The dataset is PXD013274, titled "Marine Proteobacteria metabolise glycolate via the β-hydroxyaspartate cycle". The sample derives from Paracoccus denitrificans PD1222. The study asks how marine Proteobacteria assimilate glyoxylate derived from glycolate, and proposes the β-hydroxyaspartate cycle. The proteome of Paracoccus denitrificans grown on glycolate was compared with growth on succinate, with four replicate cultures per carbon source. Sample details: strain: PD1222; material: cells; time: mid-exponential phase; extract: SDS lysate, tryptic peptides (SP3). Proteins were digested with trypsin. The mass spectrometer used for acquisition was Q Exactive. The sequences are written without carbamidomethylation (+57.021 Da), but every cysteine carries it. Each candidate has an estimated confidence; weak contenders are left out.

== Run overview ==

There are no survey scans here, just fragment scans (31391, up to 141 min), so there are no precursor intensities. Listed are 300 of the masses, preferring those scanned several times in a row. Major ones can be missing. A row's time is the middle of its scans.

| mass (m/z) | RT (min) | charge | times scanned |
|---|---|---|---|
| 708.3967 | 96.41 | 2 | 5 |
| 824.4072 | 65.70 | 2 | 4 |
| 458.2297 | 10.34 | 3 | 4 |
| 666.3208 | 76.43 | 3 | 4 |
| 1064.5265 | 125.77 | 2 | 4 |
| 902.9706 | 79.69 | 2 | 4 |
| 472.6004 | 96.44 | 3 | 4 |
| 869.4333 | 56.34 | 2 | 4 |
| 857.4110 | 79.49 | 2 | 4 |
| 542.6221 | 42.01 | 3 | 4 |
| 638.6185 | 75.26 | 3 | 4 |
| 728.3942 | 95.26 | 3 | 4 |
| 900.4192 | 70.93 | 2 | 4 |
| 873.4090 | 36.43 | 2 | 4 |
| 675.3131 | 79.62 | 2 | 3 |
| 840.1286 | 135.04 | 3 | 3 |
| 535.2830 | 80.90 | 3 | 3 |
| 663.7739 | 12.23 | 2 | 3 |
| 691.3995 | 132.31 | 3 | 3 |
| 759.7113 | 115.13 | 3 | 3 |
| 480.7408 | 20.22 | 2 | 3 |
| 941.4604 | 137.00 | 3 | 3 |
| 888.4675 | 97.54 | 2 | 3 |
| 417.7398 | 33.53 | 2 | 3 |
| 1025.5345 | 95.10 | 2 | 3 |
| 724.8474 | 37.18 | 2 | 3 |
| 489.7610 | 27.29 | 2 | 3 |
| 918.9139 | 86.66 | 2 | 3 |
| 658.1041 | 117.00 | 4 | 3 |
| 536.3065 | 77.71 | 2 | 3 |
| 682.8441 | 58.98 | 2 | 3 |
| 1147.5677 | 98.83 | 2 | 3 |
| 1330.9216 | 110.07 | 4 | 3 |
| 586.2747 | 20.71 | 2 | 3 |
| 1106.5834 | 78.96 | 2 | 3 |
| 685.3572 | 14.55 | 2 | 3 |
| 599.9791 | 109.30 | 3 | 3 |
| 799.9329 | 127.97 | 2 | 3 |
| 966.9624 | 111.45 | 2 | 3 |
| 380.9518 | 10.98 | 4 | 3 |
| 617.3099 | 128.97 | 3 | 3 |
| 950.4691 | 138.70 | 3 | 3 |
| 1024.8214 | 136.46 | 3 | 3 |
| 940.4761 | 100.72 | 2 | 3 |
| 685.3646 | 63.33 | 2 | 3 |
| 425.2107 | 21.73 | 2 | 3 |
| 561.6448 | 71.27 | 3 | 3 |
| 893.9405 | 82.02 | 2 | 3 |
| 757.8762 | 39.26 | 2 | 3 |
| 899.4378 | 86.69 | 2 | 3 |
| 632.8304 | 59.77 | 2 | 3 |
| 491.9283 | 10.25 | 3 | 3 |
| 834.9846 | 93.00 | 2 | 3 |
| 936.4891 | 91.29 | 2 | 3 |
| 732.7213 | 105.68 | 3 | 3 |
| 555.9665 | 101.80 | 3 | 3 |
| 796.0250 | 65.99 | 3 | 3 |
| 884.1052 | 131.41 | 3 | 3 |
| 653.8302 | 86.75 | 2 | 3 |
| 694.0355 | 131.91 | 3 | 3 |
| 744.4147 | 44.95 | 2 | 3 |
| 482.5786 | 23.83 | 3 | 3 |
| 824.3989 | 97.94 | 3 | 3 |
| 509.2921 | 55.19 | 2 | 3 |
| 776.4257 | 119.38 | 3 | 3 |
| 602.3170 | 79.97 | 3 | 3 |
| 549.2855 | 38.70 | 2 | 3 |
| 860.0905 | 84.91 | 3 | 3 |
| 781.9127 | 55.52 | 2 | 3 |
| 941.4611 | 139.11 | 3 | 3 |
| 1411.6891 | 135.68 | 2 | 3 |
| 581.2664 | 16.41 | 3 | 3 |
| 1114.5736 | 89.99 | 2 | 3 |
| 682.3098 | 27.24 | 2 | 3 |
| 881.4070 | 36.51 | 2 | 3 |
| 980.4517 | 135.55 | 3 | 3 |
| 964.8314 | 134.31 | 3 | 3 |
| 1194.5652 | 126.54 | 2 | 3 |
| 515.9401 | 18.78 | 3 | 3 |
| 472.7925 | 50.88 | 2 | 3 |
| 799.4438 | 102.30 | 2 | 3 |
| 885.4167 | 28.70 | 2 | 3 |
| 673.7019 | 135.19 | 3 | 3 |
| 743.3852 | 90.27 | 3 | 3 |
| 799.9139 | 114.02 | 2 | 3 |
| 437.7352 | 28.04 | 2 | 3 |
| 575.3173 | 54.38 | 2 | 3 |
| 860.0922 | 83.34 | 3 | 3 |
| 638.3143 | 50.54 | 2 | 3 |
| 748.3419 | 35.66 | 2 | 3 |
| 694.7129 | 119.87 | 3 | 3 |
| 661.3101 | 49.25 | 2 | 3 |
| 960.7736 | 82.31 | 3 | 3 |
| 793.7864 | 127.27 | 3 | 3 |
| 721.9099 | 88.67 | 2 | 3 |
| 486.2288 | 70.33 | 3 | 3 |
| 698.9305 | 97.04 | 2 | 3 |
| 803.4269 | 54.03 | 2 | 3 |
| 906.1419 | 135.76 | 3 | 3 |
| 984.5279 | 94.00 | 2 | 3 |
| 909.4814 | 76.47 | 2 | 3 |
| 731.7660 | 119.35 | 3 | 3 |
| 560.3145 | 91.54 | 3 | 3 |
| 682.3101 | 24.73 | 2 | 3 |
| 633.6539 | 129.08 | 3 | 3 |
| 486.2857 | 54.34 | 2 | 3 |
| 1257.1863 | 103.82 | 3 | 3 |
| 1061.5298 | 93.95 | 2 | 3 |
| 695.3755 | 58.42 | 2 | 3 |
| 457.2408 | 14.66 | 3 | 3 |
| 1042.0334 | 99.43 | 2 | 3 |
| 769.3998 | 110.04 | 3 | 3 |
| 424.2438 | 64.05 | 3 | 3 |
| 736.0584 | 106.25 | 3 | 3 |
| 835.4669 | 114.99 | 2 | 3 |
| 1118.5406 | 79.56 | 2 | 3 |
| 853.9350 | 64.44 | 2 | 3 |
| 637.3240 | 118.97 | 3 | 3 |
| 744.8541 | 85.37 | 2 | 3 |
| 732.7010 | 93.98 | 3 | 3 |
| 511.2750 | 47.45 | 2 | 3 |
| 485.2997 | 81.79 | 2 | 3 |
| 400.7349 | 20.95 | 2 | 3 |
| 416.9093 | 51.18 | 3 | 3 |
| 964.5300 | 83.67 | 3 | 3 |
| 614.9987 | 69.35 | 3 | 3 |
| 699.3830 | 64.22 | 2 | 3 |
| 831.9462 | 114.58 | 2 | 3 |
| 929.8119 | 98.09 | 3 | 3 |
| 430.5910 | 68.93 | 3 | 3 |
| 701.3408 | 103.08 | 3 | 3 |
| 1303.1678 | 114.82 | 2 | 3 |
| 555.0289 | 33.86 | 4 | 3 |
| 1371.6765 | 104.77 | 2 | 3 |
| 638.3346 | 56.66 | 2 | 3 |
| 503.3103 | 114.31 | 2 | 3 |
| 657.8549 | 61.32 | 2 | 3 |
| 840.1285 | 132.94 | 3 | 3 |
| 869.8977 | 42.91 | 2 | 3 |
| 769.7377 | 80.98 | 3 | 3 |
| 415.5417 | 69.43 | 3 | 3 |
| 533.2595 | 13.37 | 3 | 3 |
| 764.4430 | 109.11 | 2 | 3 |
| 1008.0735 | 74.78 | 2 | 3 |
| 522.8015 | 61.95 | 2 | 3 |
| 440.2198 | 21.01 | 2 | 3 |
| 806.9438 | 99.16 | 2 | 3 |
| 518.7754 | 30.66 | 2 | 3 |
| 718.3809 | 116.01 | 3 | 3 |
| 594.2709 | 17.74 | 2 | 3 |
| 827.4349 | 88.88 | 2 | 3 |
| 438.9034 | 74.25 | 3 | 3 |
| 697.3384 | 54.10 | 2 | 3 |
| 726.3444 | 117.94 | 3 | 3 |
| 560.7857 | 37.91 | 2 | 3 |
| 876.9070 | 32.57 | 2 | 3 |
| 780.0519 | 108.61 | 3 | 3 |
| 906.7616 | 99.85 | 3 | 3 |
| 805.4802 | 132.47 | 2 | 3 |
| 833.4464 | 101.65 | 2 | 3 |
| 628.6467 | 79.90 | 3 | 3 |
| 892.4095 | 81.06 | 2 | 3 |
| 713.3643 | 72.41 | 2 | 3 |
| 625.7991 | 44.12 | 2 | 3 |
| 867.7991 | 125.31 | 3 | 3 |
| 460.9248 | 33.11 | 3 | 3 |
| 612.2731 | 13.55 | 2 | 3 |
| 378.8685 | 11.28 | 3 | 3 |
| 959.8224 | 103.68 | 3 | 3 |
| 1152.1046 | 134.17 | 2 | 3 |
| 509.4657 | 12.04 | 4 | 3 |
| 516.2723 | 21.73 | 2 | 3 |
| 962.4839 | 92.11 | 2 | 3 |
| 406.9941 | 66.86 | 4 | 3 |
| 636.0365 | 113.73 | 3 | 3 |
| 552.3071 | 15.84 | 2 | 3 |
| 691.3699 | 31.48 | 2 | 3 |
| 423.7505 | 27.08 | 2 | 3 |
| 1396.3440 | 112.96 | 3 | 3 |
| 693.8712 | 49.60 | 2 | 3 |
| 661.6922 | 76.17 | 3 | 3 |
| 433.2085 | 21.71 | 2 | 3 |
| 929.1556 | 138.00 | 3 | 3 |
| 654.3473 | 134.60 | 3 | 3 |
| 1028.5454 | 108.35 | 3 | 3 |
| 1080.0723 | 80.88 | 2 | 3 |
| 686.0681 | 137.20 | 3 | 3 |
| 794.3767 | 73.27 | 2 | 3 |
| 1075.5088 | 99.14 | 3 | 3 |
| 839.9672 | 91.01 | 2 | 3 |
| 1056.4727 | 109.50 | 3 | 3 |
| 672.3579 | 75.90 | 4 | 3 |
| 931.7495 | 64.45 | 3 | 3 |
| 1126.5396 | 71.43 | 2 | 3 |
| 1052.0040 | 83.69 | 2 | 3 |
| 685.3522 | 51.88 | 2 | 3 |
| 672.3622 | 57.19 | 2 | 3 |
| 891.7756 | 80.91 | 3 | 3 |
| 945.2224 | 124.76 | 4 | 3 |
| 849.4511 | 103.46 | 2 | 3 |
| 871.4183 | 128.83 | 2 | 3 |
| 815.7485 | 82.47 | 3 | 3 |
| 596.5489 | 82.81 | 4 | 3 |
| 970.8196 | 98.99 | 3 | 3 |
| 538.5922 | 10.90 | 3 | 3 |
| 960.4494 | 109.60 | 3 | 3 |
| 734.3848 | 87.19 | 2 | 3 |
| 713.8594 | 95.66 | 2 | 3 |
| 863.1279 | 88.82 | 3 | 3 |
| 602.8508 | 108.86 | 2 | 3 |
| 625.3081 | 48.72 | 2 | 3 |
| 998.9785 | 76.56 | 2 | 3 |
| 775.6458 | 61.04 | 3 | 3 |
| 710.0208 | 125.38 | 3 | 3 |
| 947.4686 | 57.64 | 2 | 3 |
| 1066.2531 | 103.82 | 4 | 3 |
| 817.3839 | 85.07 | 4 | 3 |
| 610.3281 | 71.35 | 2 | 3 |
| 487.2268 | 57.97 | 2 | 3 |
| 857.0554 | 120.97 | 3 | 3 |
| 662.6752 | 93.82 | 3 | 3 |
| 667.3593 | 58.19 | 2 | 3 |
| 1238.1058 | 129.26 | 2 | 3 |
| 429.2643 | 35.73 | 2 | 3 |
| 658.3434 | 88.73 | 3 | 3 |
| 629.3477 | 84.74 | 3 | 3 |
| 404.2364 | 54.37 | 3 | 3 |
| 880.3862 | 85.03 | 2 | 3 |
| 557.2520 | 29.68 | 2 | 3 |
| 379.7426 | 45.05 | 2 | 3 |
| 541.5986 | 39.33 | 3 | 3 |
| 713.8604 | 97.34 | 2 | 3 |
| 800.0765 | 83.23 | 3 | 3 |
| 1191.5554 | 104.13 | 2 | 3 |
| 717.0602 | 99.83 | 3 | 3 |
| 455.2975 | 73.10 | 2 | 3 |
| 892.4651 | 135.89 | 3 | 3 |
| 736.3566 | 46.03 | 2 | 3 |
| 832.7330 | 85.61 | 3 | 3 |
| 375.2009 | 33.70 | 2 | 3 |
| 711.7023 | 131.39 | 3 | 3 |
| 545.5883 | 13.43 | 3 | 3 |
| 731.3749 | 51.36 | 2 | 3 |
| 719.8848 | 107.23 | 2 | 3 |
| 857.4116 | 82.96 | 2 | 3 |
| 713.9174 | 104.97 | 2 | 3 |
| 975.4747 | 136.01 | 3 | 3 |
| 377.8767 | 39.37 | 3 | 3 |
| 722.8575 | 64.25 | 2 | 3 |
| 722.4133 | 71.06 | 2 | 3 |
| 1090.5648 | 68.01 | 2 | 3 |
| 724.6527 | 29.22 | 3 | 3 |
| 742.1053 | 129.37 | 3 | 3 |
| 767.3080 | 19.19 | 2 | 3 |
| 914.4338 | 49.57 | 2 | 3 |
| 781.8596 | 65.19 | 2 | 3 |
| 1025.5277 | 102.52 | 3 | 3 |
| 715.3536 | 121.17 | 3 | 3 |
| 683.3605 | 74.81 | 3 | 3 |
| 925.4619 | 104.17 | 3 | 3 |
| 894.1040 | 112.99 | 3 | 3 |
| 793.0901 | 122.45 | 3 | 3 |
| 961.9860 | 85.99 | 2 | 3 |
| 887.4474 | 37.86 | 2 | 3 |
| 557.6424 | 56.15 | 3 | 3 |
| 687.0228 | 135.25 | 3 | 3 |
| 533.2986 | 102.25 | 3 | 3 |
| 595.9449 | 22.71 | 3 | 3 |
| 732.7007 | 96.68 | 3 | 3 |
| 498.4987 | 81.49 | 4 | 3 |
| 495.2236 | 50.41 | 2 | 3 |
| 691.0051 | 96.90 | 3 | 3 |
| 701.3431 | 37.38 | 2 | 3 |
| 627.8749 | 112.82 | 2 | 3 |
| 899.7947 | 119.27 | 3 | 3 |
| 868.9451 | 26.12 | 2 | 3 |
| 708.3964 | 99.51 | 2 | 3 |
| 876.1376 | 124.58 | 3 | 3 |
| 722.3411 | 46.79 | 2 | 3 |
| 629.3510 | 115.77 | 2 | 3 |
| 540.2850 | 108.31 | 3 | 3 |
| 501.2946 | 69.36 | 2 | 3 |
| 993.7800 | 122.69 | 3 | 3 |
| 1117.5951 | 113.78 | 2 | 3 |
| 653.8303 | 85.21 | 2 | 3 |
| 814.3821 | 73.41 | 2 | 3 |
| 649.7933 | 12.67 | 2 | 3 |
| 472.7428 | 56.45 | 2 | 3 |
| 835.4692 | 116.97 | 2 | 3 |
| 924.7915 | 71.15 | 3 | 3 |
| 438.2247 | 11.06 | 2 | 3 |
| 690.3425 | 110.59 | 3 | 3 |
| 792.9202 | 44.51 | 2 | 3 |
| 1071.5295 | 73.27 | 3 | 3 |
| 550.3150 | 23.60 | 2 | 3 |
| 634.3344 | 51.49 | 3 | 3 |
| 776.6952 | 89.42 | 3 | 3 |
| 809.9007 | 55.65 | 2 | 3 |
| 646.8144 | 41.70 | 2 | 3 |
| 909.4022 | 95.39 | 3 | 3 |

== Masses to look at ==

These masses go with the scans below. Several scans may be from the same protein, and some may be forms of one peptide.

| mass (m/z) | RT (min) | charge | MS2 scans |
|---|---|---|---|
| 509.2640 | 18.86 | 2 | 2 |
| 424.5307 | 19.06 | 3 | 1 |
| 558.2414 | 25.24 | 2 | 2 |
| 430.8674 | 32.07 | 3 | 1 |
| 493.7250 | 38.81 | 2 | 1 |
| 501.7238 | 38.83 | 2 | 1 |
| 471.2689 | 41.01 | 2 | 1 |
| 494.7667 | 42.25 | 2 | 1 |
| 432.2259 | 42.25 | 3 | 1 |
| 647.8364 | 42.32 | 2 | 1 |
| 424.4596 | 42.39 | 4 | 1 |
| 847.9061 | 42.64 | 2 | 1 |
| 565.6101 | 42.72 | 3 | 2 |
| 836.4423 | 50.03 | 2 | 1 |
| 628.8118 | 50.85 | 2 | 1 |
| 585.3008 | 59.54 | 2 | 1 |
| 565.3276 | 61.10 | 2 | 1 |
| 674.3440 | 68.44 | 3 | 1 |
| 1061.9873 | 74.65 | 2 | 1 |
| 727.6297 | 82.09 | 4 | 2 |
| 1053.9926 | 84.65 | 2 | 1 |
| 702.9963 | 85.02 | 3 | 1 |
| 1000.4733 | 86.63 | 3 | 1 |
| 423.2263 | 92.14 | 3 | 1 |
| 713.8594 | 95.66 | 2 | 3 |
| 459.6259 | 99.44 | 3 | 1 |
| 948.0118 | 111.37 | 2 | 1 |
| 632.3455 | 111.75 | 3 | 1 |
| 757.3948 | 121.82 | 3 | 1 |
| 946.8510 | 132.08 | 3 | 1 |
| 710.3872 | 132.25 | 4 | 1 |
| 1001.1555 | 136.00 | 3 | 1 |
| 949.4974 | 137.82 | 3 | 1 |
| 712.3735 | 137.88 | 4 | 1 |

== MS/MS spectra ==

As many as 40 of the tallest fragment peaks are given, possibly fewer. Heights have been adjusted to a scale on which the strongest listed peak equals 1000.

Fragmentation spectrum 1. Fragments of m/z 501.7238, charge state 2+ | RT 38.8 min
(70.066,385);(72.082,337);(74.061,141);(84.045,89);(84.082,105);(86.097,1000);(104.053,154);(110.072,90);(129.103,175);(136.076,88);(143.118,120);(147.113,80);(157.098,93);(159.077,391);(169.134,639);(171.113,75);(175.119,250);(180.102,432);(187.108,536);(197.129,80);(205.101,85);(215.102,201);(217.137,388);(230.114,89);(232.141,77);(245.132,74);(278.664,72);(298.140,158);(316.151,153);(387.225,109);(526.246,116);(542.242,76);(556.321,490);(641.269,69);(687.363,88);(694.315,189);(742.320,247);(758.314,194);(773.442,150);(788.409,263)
Candidates:
* LMTDYM[Oxidation]GR: possible, 60%
* LM[Oxidation]TDYMGR: unlikely, 35%
Localization is not certain.
Peak labels for the first candidate: 86.097 = imm. L/I; 217.137 = a2; 175.119 = y1; 758.314 = y6; 694.315 = y6-64; 104.053 = imm. M; 74.061 = imm. T; 136.076 = imm. Y; 232.141 = y2; 542.242 = y4; 245.132 = b2

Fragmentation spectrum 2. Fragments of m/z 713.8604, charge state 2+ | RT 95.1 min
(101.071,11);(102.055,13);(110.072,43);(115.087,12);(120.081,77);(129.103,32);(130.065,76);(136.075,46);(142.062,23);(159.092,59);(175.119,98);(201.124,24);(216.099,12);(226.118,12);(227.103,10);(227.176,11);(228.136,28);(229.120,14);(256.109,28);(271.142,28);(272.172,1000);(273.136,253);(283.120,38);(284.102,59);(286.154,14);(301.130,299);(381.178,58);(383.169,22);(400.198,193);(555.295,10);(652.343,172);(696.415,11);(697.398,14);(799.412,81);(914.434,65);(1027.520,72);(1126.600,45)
Candidates:
* NWVLDFPPADPR: confident, 99%
Peak labels: 272.172 = y2; 301.130 = b2; 273.136 = a2; 400.198 = b3; 652.343 = y6; 175.119 = y1; 799.412 = y7; 120.081 = imm. F; 1027.520 = y9; 914.434 = y8; 284.102 = b2-17; 159.092 = imm. W; 381.178 = PPAD internal; 1126.600 = y10; 283.120 = b2-18; 201.124 = LD-28 internal; 383.169 = b3-17; 229.120 = LD internal; 286.154 = WV internal; 555.295 = y5

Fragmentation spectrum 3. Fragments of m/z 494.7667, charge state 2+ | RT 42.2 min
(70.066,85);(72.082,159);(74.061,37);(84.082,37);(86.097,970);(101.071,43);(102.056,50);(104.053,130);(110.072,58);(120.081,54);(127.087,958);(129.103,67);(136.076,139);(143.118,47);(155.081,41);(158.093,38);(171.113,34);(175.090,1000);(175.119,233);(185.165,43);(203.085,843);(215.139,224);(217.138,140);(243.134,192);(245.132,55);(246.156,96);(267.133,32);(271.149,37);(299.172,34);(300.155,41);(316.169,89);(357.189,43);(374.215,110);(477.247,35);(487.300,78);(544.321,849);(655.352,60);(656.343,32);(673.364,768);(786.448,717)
Candidates:
* AMLEGLQAR: confident, 99%
Peak labels: 175.090 = a2; 86.097 = imm. L/I; 544.321 = y5; 203.085 = b2; 673.364 = y6; 786.448 = y7; 175.119 = y1; 215.139 = LE-28 internal; 243.134 = LE internal; 217.138 = ML-28 internal; 104.053 = imm. M; 374.215 = y3; 246.156 = y2; 316.169 = b3; 487.300 = y4; 655.352 = y6-18; 245.132 = ML internal; 102.056 = imm. E; 143.118 = GL-28 internal; 101.071 = imm. Q; 357.189 = y3-17; 300.155 = LEG internal; 158.093 = y1-17; 171.113 = GL internal; 299.172 = GLQ internal; 656.343 = y6-17

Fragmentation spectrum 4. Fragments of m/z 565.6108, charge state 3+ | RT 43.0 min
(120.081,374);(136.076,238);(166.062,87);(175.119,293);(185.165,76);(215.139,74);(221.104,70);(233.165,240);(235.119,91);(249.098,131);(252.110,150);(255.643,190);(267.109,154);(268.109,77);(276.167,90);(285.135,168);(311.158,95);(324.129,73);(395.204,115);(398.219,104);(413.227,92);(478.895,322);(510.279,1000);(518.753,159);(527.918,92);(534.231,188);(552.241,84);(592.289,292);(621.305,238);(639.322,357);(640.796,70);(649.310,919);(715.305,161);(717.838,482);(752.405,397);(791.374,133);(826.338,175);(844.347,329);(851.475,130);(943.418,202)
Candidates:
* EHGLDYEVIEPHTR: confident, 99%
Peak labels: 510.279 = y4; 752.405 = y6; 639.322 = y5; 844.347 = b7; 175.119 = y1; 136.076 = imm. Y; 943.418 = b8; 255.643 = y4(2+); 534.231 = b5-18; 826.338 = b7-18; 715.305 = b6; 267.109 = b2; 249.098 = b2-18; 851.475 = y7; 311.158 = y5-18(2+); 413.227 = y3; 235.119 = PH internal; 276.167 = y2; 552.241 = b5; 324.129 = b3

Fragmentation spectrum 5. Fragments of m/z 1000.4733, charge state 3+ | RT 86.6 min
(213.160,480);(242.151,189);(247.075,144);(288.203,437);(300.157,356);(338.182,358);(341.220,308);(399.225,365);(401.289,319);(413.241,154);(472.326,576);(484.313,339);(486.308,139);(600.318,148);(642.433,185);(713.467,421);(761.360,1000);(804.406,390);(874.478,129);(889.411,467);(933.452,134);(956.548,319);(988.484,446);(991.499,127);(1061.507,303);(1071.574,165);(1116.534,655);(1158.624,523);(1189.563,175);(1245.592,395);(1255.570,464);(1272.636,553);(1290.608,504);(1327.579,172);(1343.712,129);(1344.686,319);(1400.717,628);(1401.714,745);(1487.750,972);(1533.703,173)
Candidates:
* DMLKPAEQEAAAGPGGWTQQEGFYVYR: probable, 90%
Peak labels: 1290.608 = y10; 804.406 = y6; 338.182 = y2; 1061.507 = y8; 1189.563 = y9; 1533.703 = y12; 600.318 = y4; 247.075 = b2; 933.452 = y7

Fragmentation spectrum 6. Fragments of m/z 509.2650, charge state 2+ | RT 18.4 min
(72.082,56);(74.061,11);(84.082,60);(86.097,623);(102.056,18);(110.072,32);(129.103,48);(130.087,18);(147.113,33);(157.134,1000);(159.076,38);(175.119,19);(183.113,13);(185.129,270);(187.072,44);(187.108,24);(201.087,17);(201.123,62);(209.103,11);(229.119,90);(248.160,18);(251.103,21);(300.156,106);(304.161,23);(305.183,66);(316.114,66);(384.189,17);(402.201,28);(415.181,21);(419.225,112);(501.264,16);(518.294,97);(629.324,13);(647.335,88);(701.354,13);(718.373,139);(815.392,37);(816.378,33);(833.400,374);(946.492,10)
Candidates:
* ALDAEVNGTK: confident, 99%
Peak labels: 157.134 = a2; 86.097 = imm. L/I; 833.400 = y8; 185.129 = b2; 718.373 = y7; 419.225 = y4; 300.156 = b3; 518.294 = y5; 229.119 = LD internal; 647.335 = y6; 316.114 = DAE internal; 305.183 = y3; 201.123 = LD-28 internal; 84.082 = imm. K-17; 72.082 = imm. V; 129.103 = y1-18; 187.072 = DA internal; 159.076 = GT internal; 815.392 = y8-18; 816.378 = y8-17; 147.113 = y1; 402.201 = y4-17; 415.181 = DAEV internal; 102.056 = imm. E; 130.087 = y1-17; 248.160 = y2; 201.087 = AE internal; 501.264 = y5-17; 629.324 = y6-18; 701.354 = y7-17; 74.061 = imm. T; 946.492 = y9

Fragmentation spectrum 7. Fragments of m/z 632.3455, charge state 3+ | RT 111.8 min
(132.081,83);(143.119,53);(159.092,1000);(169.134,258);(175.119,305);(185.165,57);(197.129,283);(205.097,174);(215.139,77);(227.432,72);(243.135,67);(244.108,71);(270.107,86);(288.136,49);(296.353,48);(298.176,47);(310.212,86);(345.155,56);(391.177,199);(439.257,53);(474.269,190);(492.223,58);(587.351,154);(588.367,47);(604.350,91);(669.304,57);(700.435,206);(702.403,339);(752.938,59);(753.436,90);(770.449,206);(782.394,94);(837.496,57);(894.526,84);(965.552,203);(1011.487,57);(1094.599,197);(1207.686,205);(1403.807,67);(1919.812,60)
Candidates:
* FGWTPVLEAGHIIGLER: confident, 99%
Peak labels: 159.092 = imm. W; 702.403 = y13(2+); 175.119 = y1; 197.129 = PV internal; 169.134 = PV-28 internal; 700.435 = y6; 1207.686 = y11; 965.552 = y9; 391.177 = b3; 1094.599 = y10; 474.269 = y4; 205.097 = b2; 587.351 = y5; 604.350 = y11(2+); 753.436 = y14(2+) isotope; 310.212 = PVL internal; 894.526 = y8; 215.139 = LE-28 internal; 244.108 = GW internal; 1403.807 = y13; 243.135 = LE internal; 752.938 = y14(2+); 492.223 = b4; 837.496 = y7; 345.155 = GWT internal; 439.257 = PVLE internal; 288.136 = WT internal; 298.176 = TPV internal

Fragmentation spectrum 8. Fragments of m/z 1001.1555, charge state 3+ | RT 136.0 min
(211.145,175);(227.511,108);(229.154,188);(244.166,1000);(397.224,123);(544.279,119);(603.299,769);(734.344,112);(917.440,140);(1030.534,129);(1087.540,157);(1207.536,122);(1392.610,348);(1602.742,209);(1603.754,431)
Candidates:
* AVADDLGAGFIGLGAAPIWTQDQMPMMPK: probable, 90%
Peak labels: 244.166 = y2; 603.299 = y5; 1392.610 = y11; 1602.742 = y13; 211.145 = PI internal; 1087.540 = b12; 917.440 = b10; 1030.534 = b11; 397.224 = PIW internal; 734.344 = y6

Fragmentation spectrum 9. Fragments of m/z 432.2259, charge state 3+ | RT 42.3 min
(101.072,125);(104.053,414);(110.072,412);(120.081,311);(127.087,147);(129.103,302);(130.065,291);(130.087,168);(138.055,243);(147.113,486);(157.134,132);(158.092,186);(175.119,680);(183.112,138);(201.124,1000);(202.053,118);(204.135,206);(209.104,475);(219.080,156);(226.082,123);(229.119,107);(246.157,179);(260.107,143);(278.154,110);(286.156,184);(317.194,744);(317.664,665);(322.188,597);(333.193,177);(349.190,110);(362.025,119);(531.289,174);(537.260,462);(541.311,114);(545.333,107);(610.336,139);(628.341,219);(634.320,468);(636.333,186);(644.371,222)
Candidates:
* AHIWQNLDAAR: confident, 99%
Peak labels: 317.194 = y3; 175.119 = y1; 322.188 = b3; 209.104 = b2; 110.072 = imm. H; 636.333 = b5; 158.092 = y1-17; 246.157 = y2; 101.072 = imm. Q

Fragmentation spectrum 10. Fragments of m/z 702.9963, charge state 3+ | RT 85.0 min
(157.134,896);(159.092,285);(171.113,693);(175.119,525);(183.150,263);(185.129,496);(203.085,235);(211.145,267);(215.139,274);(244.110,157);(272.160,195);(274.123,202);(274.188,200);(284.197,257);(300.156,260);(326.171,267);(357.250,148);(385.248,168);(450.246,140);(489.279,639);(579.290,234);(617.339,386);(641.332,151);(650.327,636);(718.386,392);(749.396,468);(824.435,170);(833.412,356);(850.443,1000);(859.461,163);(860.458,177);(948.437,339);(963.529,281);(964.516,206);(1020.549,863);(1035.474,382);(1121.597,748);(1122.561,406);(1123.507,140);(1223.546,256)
Candidates:
* AIDPLMGWTSSDDTQSQVR: confident, 99%
Peak labels: 157.134 = a2; 489.279 = y4; 175.119 = y1; 185.129 = b2; 718.386 = y6; 617.339 = y5; 1035.474 = y9; 833.412 = y7; 948.437 = y8; 159.092 = imm. W; 326.171 = IDP internal; 211.145 = PL internal; 183.150 = PL-28 internal; 300.156 = b3; 1223.546 = y11; 274.188 = y2; 272.160 = a3; 244.110 = GW internal; 641.332 = b6
Probably mixed in: VALTGLTVAEQFR [z=2] - 171.113 = b2; 284.197 = b3; 385.248 = b4; 450.246 = y3; 579.290 = y4; 650.327 = y5; 749.396 = y6; 850.443 = y7; 963.529 = y8; 1020.549 = y9; 1121.597 = y10

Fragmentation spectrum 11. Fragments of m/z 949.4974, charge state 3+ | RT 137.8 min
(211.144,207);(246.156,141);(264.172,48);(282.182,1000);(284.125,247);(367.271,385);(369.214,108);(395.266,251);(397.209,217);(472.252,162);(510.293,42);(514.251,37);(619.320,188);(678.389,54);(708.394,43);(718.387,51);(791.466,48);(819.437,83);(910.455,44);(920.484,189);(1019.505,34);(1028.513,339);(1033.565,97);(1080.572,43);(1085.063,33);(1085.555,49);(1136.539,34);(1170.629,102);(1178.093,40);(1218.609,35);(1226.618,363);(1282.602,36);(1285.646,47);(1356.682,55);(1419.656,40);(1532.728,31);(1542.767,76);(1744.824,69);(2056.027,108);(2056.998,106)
Candidates:
* LPALPGEIPTLSDWADHLTTVFPEAR: confident, 99%
Peak labels: 282.182 = b3; 367.271 = a4; 1226.618 = y22(2+); 1028.513 = y18(2+); 395.266 = b4; 284.125 = PGE internal; 397.209 = LPGE internal; 211.144 = b2; 920.484 = y8; 619.320 = y5; 472.252 = y4; 246.156 = y2; 2056.027 = y18; 1170.629 = y10; 1033.565 = y9; 819.437 = y7; 1542.767 = y13; 1744.824 = y15; 1356.682 = y12; 678.389 = b7; 718.387 = y6; 264.172 = b3-18; 791.466 = b8; 1285.646 = y11; 1178.093 = y21(2+); 514.251 = PTLSD internal; 1019.505 = y18-18(2+); 1085.063 = y19(2+)

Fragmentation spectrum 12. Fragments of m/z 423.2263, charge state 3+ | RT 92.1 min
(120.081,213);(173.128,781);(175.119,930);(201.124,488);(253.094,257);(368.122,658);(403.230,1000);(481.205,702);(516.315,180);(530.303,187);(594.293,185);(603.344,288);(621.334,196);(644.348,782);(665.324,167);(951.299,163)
Candidates:
* DHDLLASILDR: confident, 99%
Peak labels: 403.230 = y3; 175.119 = y1; 173.128 = SI-28 internal; 481.205 = b4; 368.122 = b3; 201.124 = SI internal; 603.344 = y5; 253.094 = b2; 594.293 = b5; 516.315 = y4; 665.324 = b6

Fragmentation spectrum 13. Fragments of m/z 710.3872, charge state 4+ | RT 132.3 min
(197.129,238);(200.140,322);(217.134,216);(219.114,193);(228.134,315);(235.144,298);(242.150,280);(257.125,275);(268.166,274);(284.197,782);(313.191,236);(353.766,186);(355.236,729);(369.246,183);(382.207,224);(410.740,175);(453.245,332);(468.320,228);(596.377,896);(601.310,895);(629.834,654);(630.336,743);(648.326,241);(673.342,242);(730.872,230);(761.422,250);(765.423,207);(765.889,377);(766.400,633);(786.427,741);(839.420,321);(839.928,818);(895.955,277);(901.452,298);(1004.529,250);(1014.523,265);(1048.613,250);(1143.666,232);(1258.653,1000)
Candidates:
* VALALQPVANALFANSPFLDGKPNGWK: confident, 99%
Peak labels: 1258.653 = y11; 596.377 = b6; 601.310 = y5; 284.197 = b3; 630.336 = y11(2+) isotope; 786.427 = y7; 355.236 = b4; 629.834 = y11(2+); 765.889 = y14(2+); 453.245 = PVANA internal; 839.420 = y15(2+); 901.452 = y8; 242.150 = LQ internal; 895.955 = y16(2+); 257.125 = ANA internal; 268.166 = PVA internal; 1014.523 = y9; 1048.613 = b11; 673.342 = y12(2+); 197.129 = PV internal; 468.320 = b5; 382.207 = PVAN internal; 219.114 = FA internal

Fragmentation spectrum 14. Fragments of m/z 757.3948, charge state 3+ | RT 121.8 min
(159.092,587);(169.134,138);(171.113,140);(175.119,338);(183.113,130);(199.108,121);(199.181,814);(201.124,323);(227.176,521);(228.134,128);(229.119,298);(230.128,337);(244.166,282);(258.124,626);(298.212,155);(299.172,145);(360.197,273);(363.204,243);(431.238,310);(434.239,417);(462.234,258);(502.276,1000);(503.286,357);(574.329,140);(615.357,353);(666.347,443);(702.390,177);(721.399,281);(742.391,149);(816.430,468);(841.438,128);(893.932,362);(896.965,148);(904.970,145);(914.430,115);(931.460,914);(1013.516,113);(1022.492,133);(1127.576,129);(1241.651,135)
Candidates:
* GLGYAPPTALADLVDNSIAANAR: confident, 98%
Peak labels: 502.276 = y5; 931.460 = y9; 816.430 = y8; 434.239 = a5; 615.357 = y6; 175.119 = y1; 431.238 = y4; 360.197 = y3; 462.234 = b5; 702.390 = y7; 904.970 = y18(2+); 171.113 = b2; 1127.576 = b12; 228.134 = b3; 914.430 = y9-17; 1013.516 = y10-17

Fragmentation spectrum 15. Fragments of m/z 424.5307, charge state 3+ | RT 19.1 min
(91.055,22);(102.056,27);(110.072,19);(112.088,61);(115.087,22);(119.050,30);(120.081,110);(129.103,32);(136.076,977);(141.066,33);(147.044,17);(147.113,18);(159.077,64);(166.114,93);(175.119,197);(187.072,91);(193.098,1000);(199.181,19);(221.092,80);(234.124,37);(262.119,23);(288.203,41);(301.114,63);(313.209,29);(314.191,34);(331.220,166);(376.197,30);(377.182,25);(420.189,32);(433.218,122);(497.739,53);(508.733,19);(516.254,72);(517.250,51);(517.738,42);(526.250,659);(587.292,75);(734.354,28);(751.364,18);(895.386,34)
Candidates:
* GYGENFASDRR: confident, 99%
Peak labels: 193.098 = a2; 136.076 = imm. Y; 526.250 = y9(2+); 175.119 = y1; 331.220 = y2; 433.218 = y7(2+); 120.081 = imm. F; 166.114 = y2(2+); 187.072 = GE internal; 221.092 = b2; 587.292 = y5-17; 516.254 = y4-17; 159.077 = AS internal; 301.114 = GEN internal; 112.088 = imm. R-17; 497.739 = y8(2+); 517.250 = y9-18(2+); 517.738 = y9-17(2+); 234.124 = NF-28 internal; 314.191 = y2-17; 141.066 = AS-18 internal; 420.189 = NFAS internal; 376.197 = y6(2+); 313.209 = y2-18; 734.354 = y6-17; 102.056 = imm. E; 262.119 = NF internal

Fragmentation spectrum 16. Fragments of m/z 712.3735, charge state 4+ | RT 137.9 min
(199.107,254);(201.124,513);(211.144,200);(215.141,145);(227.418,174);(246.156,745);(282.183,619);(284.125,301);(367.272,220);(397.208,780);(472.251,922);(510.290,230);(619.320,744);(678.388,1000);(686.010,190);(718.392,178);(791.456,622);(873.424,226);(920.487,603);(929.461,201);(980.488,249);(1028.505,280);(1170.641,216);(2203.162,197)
The same neutral mass as scan 11, in a different charge state and at about the same time. Recurring here: scan 11's b8, y2, y4, y5, y6, y8, y10 and y18(2+).
Candidates:
* LPALPGEIPTLSDWADHLTTVFPEAR: probable, 90%
Peak labels: 678.388 = b7; 472.251 = y4; 397.208 = LPGE internal; 246.156 = y2; 619.320 = y5; 791.456 = b8; 282.183 = b3; 920.487 = y8; 201.124 = LS internal; 284.125 = PGE internal; 1028.505 = y18(2+); 199.107 = PT internal; 1170.641 = y10; 929.461 = y16(2+); 211.144 = b2; 686.010 = y18(3+); 718.392 = y6; 215.141 = TL internal

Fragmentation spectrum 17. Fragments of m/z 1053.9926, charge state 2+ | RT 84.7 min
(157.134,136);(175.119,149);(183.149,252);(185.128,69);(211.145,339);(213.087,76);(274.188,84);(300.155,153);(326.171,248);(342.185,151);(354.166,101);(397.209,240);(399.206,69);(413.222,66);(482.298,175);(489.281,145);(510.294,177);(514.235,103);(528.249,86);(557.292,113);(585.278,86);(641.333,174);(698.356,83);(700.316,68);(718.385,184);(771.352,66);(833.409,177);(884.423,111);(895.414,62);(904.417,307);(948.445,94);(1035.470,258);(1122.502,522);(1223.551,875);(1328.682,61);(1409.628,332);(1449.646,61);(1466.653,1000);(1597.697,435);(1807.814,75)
Same neutral mass as scan 10, at another charge and at about the same time. Recurring here: that scan's y1, y2, y4, y6, y7, y8, y9 and y11.
Candidates:
* AIDPLMGWTSSDDTQSQVR: confident, 99%
Peak labels: 1466.653 = y13; 1223.551 = y11; 1122.502 = y10; 1597.697 = y14; 211.145 = PL internal; 1409.628 = y12; 904.417 = y16(2+); 1035.470 = y9; 183.149 = PL-28 internal; 326.171 = IDP internal; 397.209 = b4; 718.385 = y6; 833.409 = y7; 510.294 = b5; 482.298 = a5; 641.333 = b6; 300.155 = b3; 342.185 = PLM internal; 175.119 = y1; 489.281 = y4; 157.134 = a2; 948.445 = y8; 274.188 = y2; 698.356 = b7; 213.087 = DP internal; 1807.814 = y16; 185.128 = b2; 399.206 = PLMG internal; 895.414 = y16-18(2+)

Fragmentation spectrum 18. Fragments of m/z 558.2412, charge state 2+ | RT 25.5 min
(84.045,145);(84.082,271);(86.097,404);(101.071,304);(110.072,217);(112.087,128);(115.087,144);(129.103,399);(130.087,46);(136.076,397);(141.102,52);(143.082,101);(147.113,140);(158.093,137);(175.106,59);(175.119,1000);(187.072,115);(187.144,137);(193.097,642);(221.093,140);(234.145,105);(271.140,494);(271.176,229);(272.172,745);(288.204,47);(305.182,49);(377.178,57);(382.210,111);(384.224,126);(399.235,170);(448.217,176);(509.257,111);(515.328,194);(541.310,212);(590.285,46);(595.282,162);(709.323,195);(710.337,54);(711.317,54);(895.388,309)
Candidates:
* GYGENFASDR: confident, 99%
Peak labels: 175.119 = y1; 193.097 = a2; 136.076 = imm. Y; 895.388 = y8; 709.323 = y6; 448.217 = y4; 595.282 = y5; 84.045 = imm. E-18; 221.093 = b2; 158.093 = y1-17; 112.087 = imm. R-17; 377.178 = y3

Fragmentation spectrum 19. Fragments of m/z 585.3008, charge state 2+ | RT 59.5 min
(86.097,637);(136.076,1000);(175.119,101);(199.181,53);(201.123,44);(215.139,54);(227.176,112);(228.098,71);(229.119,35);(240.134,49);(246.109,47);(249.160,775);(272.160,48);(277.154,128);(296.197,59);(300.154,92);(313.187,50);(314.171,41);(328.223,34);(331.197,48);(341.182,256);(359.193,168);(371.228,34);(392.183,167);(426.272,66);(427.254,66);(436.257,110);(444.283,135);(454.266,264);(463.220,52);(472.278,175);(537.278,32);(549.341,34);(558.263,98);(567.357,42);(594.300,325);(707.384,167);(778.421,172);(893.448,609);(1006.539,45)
Candidates:
* YIDALGQSFR: confident, 99%
Peak labels: 136.076 = imm. Y; 249.160 = a2; 86.097 = imm. L/I; 893.448 = y8; 594.300 = y5; 778.421 = y7; 392.183 = b3; 707.384 = y6; 277.154 = b2; 175.119 = y1; 300.154 = IDA internal; 463.220 = b4; 1006.539 = y9; 201.123 = ID-28 internal; 229.119 = ID internal; 537.278 = y4

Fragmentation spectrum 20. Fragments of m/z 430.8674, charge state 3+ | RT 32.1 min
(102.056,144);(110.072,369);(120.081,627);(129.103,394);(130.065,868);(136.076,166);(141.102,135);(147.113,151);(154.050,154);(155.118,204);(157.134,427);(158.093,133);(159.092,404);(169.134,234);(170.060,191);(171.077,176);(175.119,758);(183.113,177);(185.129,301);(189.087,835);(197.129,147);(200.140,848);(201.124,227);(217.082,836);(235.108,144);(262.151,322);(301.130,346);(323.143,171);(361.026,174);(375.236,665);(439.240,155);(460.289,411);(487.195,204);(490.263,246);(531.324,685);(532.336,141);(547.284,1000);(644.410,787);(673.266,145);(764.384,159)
Candidates:
* YHGEWAGDLSR: confident, 99%
Peak labels: 547.284 = y5; 175.119 = y1; 375.236 = y3; 159.092 = imm. W; 110.072 = imm. H; 301.130 = b2; 262.151 = y2; 490.263 = y4; 487.195 = b4; 136.076 = imm. Y; 102.056 = imm. E; 158.093 = y1-17

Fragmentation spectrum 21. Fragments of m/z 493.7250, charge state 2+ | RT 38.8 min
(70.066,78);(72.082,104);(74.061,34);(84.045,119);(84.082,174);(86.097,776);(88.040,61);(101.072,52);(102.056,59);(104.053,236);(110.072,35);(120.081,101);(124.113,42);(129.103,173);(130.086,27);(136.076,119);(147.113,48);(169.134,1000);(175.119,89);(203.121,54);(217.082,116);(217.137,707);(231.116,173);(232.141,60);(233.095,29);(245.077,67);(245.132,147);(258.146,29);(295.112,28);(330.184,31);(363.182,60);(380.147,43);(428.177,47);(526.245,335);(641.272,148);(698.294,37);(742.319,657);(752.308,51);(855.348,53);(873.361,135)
Candidates:
* LMTDYMGR: confident, 99%
Peak labels: 86.097 = imm. L/I; 217.137 = a2; 742.319 = y6; 526.245 = y4; 104.053 = imm. M; 641.272 = y5; 245.132 = b2; 873.361 = y7; 136.076 = imm. Y; 217.082 = TD internal; 175.119 = y1; 88.040 = imm. D; 232.141 = y2; 363.182 = y3; 855.348 = y7-18; 428.177 = y7-18(2+); 380.147 = TDY internal; 74.061 = imm. T; 233.095 = MT internal; 295.112 = YM internal

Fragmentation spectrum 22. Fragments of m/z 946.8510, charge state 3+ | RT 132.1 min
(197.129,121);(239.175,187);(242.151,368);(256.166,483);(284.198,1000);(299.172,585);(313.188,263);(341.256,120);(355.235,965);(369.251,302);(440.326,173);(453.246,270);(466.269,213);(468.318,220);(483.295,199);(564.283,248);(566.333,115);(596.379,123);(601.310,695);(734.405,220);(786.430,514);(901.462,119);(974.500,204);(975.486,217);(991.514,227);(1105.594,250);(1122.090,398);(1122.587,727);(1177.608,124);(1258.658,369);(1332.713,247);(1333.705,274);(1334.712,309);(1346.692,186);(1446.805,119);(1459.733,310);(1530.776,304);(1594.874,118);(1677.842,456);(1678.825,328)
The same neutral mass as scan 13, in a different charge state and at about the same time. Recurring here: scan 13's b3, b4, b5, b6, y5, y7, y8 and y11.
Candidates:
* VALALQPVANALFANSPFLDGKPNGWK: confident, 99%
Peak labels: 284.198 = b3; 355.235 = b4; 1122.587 = y21(2+) isotope; 601.310 = y5; 299.172 = NAL internal; 786.430 = y7; 256.166 = ALA internal; 1677.842 = y15; 1122.090 = y21(2+); 1258.658 = y11; 242.151 = LQ internal; 1459.733 = y13; 1334.712 = y25(2+); 1530.776 = y14; 369.251 = ALAL internal; 453.246 = PVANA internal; 313.188 = ALQ internal; 468.318 = b5; 440.326 = a5; 1177.608 = y22-17(2+); 596.379 = b6; 197.129 = PV internal; 901.462 = y8; 566.333 = PVANAL internal

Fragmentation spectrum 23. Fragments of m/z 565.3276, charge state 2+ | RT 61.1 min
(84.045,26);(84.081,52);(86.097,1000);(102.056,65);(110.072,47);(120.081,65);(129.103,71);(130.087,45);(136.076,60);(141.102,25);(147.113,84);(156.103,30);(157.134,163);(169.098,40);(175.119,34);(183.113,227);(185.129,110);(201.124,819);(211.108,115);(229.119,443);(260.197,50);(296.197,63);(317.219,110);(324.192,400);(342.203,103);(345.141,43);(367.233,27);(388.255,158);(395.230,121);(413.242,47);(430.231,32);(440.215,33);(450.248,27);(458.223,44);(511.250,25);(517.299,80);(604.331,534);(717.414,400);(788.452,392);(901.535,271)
Candidates:
* EVLAISEAGLK: confident, 99%
Peak labels: 86.097 = imm. L/I; 201.124 = a2; 604.331 = y6; 229.119 = b2; 717.414 = y7; 324.192 = b3-18; 788.452 = y8; 901.535 = y9; 157.134 = LA-28 internal; 388.255 = y4; 395.230 = b4-18; 211.108 = b2-18; 185.129 = LA internal; 317.219 = y3; 342.203 = b3; 147.113 = y1; 517.299 = y5; 129.103 = y1-18; 102.056 = a1; 84.081 = imm. K-17; 260.197 = y2; 413.242 = b4; 130.087 = y1-17; 345.141 = SEAG internal; 84.045 = imm. E-18

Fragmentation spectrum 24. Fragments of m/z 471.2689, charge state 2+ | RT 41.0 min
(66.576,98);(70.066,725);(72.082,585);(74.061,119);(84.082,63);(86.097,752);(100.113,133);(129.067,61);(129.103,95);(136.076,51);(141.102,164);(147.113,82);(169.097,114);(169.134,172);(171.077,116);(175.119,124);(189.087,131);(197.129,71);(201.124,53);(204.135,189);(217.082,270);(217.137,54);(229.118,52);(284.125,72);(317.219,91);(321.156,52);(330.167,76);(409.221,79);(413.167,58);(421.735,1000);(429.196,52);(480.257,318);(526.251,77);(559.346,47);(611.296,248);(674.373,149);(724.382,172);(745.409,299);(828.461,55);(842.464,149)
Candidates:
* VPADELLGK: confident, 99%
Peak labels: 421.735 = y8(2+); 86.097 = imm. L/I; 70.066 = imm. P; 72.082 = imm. V; 745.409 = y7; 204.135 = y2; 169.134 = a2; 141.102 = PA-28 internal; 842.464 = y8; 674.373 = y6; 169.097 = PA internal; 129.103 = y1-18; 317.219 = y3; 147.113 = y1; 526.251 = PADEL internal; 284.125 = PAD internal; 197.129 = b2; 84.082 = imm. K-17; 413.167 = PADE internal; 429.196 = ADEL internal; 559.346 = y5
Probably mixed in: TDLMAAYR [z=2] - 175.119 = y1; 217.082 = b2; 330.167 = b3; 409.221 = y3; 480.257 = y4; 611.296 = y5; 724.382 = y6

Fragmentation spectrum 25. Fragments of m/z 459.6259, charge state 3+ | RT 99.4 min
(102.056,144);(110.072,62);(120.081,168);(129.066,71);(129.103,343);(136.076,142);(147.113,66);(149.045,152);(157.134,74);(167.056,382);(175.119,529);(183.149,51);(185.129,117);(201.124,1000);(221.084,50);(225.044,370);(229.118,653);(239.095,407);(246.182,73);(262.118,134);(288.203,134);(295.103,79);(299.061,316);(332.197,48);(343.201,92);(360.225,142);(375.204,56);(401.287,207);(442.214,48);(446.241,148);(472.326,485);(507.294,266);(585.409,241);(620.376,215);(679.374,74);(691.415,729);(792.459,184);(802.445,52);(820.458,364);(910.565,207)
Candidates:
* AGPLKPDILALLR: confident, 99%
Peak labels: 175.119 = y1; 472.326 = y4; 585.409 = y5; 401.287 = y3; 910.565 = y8; 792.459 = b8; 288.203 = y2; 679.374 = b7; 129.066 = b2

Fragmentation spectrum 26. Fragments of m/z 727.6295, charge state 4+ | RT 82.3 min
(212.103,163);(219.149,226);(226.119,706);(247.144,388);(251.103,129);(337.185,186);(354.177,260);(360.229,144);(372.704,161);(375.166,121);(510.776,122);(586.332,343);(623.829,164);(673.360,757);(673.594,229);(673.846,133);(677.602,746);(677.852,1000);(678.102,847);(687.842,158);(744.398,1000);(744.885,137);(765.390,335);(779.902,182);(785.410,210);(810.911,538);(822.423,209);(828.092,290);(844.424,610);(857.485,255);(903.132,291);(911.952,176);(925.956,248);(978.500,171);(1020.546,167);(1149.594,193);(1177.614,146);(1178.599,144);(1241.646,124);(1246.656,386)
Candidates:
* SIPQQGGGPIERPEQLAEYLASGEKPR: probable, 90%
Peak labels: 677.852 = y25(4+) isotope; 744.398 = y7; 678.102 = y25(4+) 2nd isotope; 673.360 = y6; 677.602 = y25(4+); 226.119 = PQ internal; 844.424 = y15(2+); 586.332 = y5; 903.132 = y25(3+); 828.092 = y23(3+); 354.177 = PQQ internal; 857.485 = y8; 785.410 = y22(3+); 822.423 = b9; 1149.594 = y10; 337.185 = y6(2+); 978.500 = y17-17(2+); 1020.546 = y9; 212.103 = GGP internal; 372.704 = y7(2+); 1177.614 = y22(2+); 1241.646 = y23(2+); 510.776 = y9(2+)

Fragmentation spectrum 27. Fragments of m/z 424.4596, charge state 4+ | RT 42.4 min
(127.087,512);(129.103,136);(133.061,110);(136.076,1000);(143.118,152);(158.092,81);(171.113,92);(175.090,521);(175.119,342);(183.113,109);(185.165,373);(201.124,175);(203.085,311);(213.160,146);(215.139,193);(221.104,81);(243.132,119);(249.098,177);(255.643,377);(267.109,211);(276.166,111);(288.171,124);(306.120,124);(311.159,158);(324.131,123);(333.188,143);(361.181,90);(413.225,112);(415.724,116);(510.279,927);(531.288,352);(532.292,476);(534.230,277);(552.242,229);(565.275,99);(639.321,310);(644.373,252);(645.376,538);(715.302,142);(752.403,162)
The same neutral mass as scan 4, at another charge. Shared peaks include that scan's b6, y1, y2, y3, y4, y4(2+), y5 and y6.
Candidates:
* EHGLDYEVIEPHTR: confident, 99%
Peak labels: 136.076 = imm. Y; 510.279 = y4; 255.643 = y4(2+); 185.165 = VI-28 internal; 175.119 = y1; 639.321 = y5; 534.230 = b5-18; 552.242 = b5; 267.109 = b2; 215.139 = IE-28 internal; 249.098 = b2-18; 752.403 = y6; 311.159 = y5-18(2+); 143.118 = GL-28 internal; 213.160 = VI internal; 715.302 = b6; 306.120 = b3-18; 324.131 = b3; 243.132 = IE internal; 413.225 = y3; 276.166 = y2; 171.113 = GL internal; 158.092 = y1-17

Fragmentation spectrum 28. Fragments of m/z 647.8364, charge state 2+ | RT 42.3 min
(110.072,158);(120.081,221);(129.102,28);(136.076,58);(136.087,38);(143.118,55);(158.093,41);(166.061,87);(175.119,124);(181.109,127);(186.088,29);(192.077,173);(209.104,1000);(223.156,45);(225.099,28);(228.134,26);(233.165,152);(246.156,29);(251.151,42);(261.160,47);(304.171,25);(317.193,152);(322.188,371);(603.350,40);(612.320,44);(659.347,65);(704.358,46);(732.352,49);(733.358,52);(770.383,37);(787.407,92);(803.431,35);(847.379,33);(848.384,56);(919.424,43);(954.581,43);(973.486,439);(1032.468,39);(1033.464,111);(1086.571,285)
Same neutral mass as scan 9, in a different charge state and at about the same time. Recurring here: scan 9's b2, b3, y1, y2 and y3.
Candidates:
* AHIWQNLDAAR: confident, 99%
Peak labels: 209.104 = b2; 973.486 = y8; 322.188 = b3; 1086.571 = y9; 110.072 = imm. H; 317.193 = y3; 181.109 = a2; 175.119 = y1; 787.407 = y7; 659.347 = y6; 732.352 = b6-18; 223.156 = HI-28 internal; 612.320 = y10(2+); 251.151 = HI internal; 158.093 = y1-17; 770.383 = y7-17; 246.156 = y2; 228.134 = NL internal

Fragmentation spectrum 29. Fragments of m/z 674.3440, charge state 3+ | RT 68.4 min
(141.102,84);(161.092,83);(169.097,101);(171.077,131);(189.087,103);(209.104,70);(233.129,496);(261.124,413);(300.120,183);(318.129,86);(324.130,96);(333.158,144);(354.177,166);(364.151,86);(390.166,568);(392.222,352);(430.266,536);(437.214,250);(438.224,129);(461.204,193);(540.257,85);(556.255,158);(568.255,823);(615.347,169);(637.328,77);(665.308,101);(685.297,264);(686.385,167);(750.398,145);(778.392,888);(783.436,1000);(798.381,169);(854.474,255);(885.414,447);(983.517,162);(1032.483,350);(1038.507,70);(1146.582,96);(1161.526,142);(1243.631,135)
Candidates:
* HADLMPLPYEAPAGQPSVK: confident, 99%
Peak labels: 783.436 = y8; 778.392 = b7; 568.255 = b5; 390.166 = PYE internal; 430.266 = y4; 233.129 = PY-28 internal; 261.124 = PY internal; 392.222 = y8(2+); 854.474 = y9; 437.214 = b4; 461.204 = PYEA internal; 615.347 = y6; 686.385 = y7; 354.177 = PAGQ internal; 983.517 = y10; 750.398 = a7; 333.158 = b6(2+); 1243.631 = y12; 438.224 = b8(2+); 665.308 = b6; 169.097 = AP internal; 324.130 = b3; 1146.582 = y11; 364.151 = YEA internal; 540.257 = a5; 141.102 = AP-28 internal; 1038.507 = b9; 209.104 = b2
Probably mixed in: TSEFSIESMYR [z=2] - 189.087 = b2; 318.129 = b3; 556.255 = y4; 685.297 = y5; 798.381 = y6; 885.414 = y7; 1032.483 = y8; 1161.526 = y9

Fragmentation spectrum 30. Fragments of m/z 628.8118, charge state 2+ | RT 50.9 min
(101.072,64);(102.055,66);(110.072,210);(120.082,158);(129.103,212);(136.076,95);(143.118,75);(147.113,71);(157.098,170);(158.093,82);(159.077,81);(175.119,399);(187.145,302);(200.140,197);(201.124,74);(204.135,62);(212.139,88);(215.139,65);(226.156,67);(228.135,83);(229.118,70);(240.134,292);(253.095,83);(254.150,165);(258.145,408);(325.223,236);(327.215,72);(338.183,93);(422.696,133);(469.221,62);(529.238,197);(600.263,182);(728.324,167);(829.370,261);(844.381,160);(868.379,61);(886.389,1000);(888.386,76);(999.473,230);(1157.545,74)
Candidates:
* VGTLGTQMMYR: confident, 99%
Peak labels: 886.389 = y7; 258.145 = b3; 175.119 = y1; 187.145 = TL-28 internal; 240.134 = b3-18; 829.370 = y6; 999.473 = y8; 129.103 = a2; 600.263 = y4; 157.098 = b2; 728.324 = y5; 136.076 = imm. Y; 338.183 = y2; 158.093 = y1-17; 159.077 = GT internal; 1157.545 = y10; 215.139 = TL internal; 101.072 = imm. Q; 469.221 = y3; 868.379 = y7-18

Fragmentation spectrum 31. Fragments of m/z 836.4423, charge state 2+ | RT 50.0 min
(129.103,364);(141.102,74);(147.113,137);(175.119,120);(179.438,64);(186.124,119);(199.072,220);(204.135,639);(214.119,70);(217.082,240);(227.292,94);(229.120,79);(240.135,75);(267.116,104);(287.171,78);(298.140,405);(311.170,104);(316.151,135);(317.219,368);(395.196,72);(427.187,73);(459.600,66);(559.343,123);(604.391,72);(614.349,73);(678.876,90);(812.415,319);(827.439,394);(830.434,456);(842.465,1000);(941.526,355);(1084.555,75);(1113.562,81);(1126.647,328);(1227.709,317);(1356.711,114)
Against scan 24, the neutral mass is about 730.35 Da heavier. The peaks in common include that scan's y1, y2, y3, y5 and y8.
Candidates:
* ESVETGKVPADELLGK: confident, 99%
Peak labels: 842.465 = y8; 204.135 = y2; 830.434 = b8; 298.140 = b3-18; 827.439 = prec-18(2+); 317.219 = y3; 129.103 = y1-18; 941.526 = y9; 1126.647 = y11; 812.415 = b8-18; 1227.709 = y12; 217.082 = b2; 199.072 = b2-18; 147.113 = y1; 316.151 = b3; 559.343 = y5; 186.124 = y2-18; 678.876 = y13(2+); 1113.562 = b11; 229.120 = VE internal; 287.171 = TGK internal; 614.349 = y12(2+); 427.187 = b4-18

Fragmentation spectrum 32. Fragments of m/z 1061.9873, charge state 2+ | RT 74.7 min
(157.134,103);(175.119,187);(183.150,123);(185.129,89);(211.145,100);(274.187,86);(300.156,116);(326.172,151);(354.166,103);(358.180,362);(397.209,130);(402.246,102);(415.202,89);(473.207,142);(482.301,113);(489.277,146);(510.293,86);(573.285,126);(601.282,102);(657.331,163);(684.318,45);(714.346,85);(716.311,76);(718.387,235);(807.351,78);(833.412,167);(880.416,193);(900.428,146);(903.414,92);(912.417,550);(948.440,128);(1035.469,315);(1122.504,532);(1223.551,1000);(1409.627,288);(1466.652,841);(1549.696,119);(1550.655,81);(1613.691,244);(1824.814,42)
Compared with scan 17, this peptide measures about 15.99 Da heavier. Shared peaks include that scan's y6, y7, y8, y9, y10, y11, y12 and y13. Shifted by that mass, divided by the ion's charge: scan 17's b6 to 657.331, b7 to 714.346, y14 to 1613.691, y16(2+) to 912.417.
Candidates:
* AIDPLM[Oxidation]GWTSSDDTQSQVR: confident, 99%
Peak labels: 1223.551 = y11; 1466.652 = y13; 912.417 = y16(2+); 1122.504 = y10; 358.180 = PLM[Oxidation] internal; 1035.469 = y9; 1409.627 = y12; 1613.691 = y14; 718.387 = y6; 880.416 = y16-64(2+); 175.119 = y1; 833.412 = y7; 657.331 = b6; 326.172 = IDP internal; 900.428 = b8; 489.277 = y4; 473.207 = DPLM[Oxidation] internal; 397.209 = b4; 948.440 = y8; 183.150 = PL-28 internal; 1549.696 = y14-64; 300.156 = b3; 482.301 = a5; 157.134 = a2; 402.246 = y3; 601.282 = PLM[Oxidation]GW internal; 211.145 = PL internal; 903.414 = y16-18(2+); 415.202 = PLM[Oxidation]G internal; 185.129 = b2; 274.187 = y2; 510.293 = b5; 714.346 = b7; 807.351 = y14(2+)

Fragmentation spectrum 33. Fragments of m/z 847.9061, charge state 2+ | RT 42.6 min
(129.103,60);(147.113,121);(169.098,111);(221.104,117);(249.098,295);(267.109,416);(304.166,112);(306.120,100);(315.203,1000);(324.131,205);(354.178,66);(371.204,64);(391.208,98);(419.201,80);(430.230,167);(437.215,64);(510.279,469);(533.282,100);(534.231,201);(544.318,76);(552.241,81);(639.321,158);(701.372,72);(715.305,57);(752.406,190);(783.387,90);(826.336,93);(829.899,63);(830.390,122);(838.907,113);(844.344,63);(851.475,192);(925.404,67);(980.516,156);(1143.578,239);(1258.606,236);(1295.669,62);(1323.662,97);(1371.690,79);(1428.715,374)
The same neutral mass as scan 27, at another charge and at about the same time. Shared peaks include that scan's b2, b3, b5, b6, y4, y5 and y6.
Candidates:
* EHGLDYEVIEPHTR: probable, 90%
Peak labels: 510.279 = y4; 267.109 = b2; 1428.715 = y12; 249.098 = b2-18; 1143.578 = y9; 1258.606 = y10; 324.131 = b3; 534.231 = b5-18; 851.475 = y7; 752.406 = y6; 639.321 = y5; 980.516 = y8; 838.907 = prec-18(2+); 306.120 = b3-18; 826.336 = b7-18; 783.387 = y13(2+); 552.241 = b5; 419.201 = b4-18; 1371.690 = y11; 925.404 = b8-18; 437.215 = b4; 844.344 = b7; 715.305 = b6

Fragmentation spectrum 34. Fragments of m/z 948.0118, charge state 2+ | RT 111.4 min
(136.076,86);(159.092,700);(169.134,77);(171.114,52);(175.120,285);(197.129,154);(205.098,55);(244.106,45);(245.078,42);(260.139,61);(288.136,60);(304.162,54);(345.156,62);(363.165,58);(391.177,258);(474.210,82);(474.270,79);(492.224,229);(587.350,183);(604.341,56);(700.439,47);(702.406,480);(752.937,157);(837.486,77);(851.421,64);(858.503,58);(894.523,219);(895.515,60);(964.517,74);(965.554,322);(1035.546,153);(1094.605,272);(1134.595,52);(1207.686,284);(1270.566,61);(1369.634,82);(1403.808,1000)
Same neutral mass as scan 7, at another charge and at about the same time. Shared peaks include that scan's y8, y9, y10, y11, y11(2+), y13, y13(2+) and y14(2+).
Candidates:
* FGWTPVLEAGHIIGLER: confident, 99%
Peak labels: 1403.808 = y13; 159.092 = imm. W; 702.406 = y13(2+); 965.554 = y9; 175.120 = y1; 1207.686 = y11; 1094.605 = y10; 391.177 = b3; 492.224 = b4; 894.523 = y8; 587.350 = y5; 752.937 = y14(2+); 197.129 = PV internal; 474.210 = b4-18; 474.270 = y4; 169.134 = PV-28 internal; 837.486 = y7; 345.156 = GWT internal; 260.139 = WT-28 internal; 288.136 = WT internal; 604.341 = y11(2+); 205.098 = b2; 304.162 = y2; 171.114 = IG internal; 700.439 = y6; 244.106 = GW internal

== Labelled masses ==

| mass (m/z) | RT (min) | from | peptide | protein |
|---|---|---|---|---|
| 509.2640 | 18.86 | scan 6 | ALDAEVNGTK | Glutamate--cysteine ligase (A1B5Y5) |
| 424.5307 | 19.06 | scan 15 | GYGENFASDRR | ETC complex I subunit conserved region (A1B1M0) |
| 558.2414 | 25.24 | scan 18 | GYGENFASDR | ETC complex I subunit conserved region (A1B1M0) |
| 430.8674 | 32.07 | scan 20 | YHGEWAGDLSR | Glutamate--cysteine ligase (A1B5Y5) |
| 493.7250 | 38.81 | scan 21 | LMTDYMGR | Glutamate--cysteine ligase (A1B5Y5) |
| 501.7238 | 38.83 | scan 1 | LMTDYM[Oxidation]GR (site uncertain) | Glutamate--cysteine ligase (A1B5Y5) |
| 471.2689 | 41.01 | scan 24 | VPADELLGK | Glutamate--cysteine ligase (A1B5Y5) |
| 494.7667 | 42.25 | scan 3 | AMLEGLQAR | Glutamate--cysteine ligase (A1B5Y5) |
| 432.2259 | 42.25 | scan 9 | AHIWQNLDAAR | Glutamate--cysteine ligase (A1B5Y5) |
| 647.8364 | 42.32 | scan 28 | AHIWQNLDAAR | Glutamate--cysteine ligase (A1B5Y5) |
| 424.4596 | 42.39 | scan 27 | EHGLDYEVIEPHTR | ETC complex I subunit conserved region (A1B1M0) |
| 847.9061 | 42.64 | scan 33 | EHGLDYEVIEPHTR | ETC complex I subunit conserved region (A1B1M0) |
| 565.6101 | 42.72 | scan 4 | EHGLDYEVIEPHTR | ETC complex I subunit conserved region (A1B1M0) |
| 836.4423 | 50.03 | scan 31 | ESVETGKVPADELLGK | Glutamate--cysteine ligase (A1B5Y5) |
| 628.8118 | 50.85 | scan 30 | VGTLGTQMMYR | Glutamate--cysteine ligase (A1B5Y5) |
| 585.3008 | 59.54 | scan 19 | YIDALGQSFR | Glutamate--cysteine ligase (A1B5Y5) |
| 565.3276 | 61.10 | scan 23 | EVLAISEAGLK | Glutamate--cysteine ligase (A1B5Y5) |
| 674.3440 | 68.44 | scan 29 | HADLMPLPYEAPAGQPSVK | Glutamate--cysteine ligase (A1B5Y5) |
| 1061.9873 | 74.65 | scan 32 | AIDPLM[Oxidation]GWTSSDDTQSQVR | ETC complex I subunit conserved region (A1B1M0) |
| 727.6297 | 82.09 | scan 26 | SIPQQGGGPIERPEQLAEYLASGEKPR | Glutamate--cysteine ligase (A1B5Y5) |
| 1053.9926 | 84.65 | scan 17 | AIDPLMGWTSSDDTQSQVR | ETC complex I subunit conserved region (A1B1M0) |
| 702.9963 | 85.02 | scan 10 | AIDPLMGWTSSDDTQSQVR | ETC complex I subunit conserved region (A1B1M0) |
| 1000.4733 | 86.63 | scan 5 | DMLKPAEQEAAAGPGGWTQQEGFYVYR | ATP-binding protein (A1B3T5) |
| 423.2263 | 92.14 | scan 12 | DHDLLASILDR | ATP-binding protein (A1B3T5) |
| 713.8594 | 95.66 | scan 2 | NWVLDFPPADPR | ETC complex I subunit conserved region (A1B1M0) |
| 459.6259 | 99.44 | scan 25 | AGPLKPDILALLR | ATP-binding protein (A1B3T5) |
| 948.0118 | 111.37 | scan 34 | FGWTPVLEAGHIIGLER | Glutamate--cysteine ligase (A1B5Y5) |
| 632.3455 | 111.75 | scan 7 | FGWTPVLEAGHIIGLER | Glutamate--cysteine ligase (A1B5Y5) |
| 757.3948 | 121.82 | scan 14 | GLGYAPPTALADLVDNSIAANAR | ATP-binding protein (A1B3T5) |
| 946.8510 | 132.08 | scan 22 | VALALQPVANALFANSPFLDGKPNGWK | Glutamate--cysteine ligase (A1B5Y5) |
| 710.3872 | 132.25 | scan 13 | VALALQPVANALFANSPFLDGKPNGWK | Glutamate--cysteine ligase (A1B5Y5) |
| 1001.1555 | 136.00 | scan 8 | AVADDLGAGFIGLGAAPIWTQDQMPMMPK | Glutamate--cysteine ligase (A1B5Y5) |
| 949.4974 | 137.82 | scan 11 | LPALPGEIPTLSDWADHLTTVFPEAR | Glutamate--cysteine ligase (A1B5Y5) |
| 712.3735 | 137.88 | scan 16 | LPALPGEIPTLSDWADHLTTVFPEAR | Glutamate--cysteine ligase (A1B5Y5) |

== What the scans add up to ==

- Scans 1, 3, 6, 7, 8, 9, 11, 13, 16, 19, 20, 21, 22, 23, 24, 26, 28, 29, 30, 31 and 34: 16 peptides of Glutamate--cysteine ligase (Pden_2845, A1B5Y5). These scans cover residues 2-28, 44-88, 127-155, 160-178, 200-226, 230-240, 275-284, 291-316, 377-386, 393-403 and 426-452 of its 459 residues.
- Scans 2, 4, 10, 15, 17, 18, 27, 32 and 33: 5 peptides of ETC complex I subunit conserved region (Pden_1309, A1B1M0). These scans cover residues 22-52, 67-80 and 88-98 of its 103 residues.
- Scans 5, 12, 14 and 25: 4 peptides of ATP-binding protein (Pden_2087, A1B3T5). These scans cover residues 19-41, 255-281 and 395-418 of its 500 residues.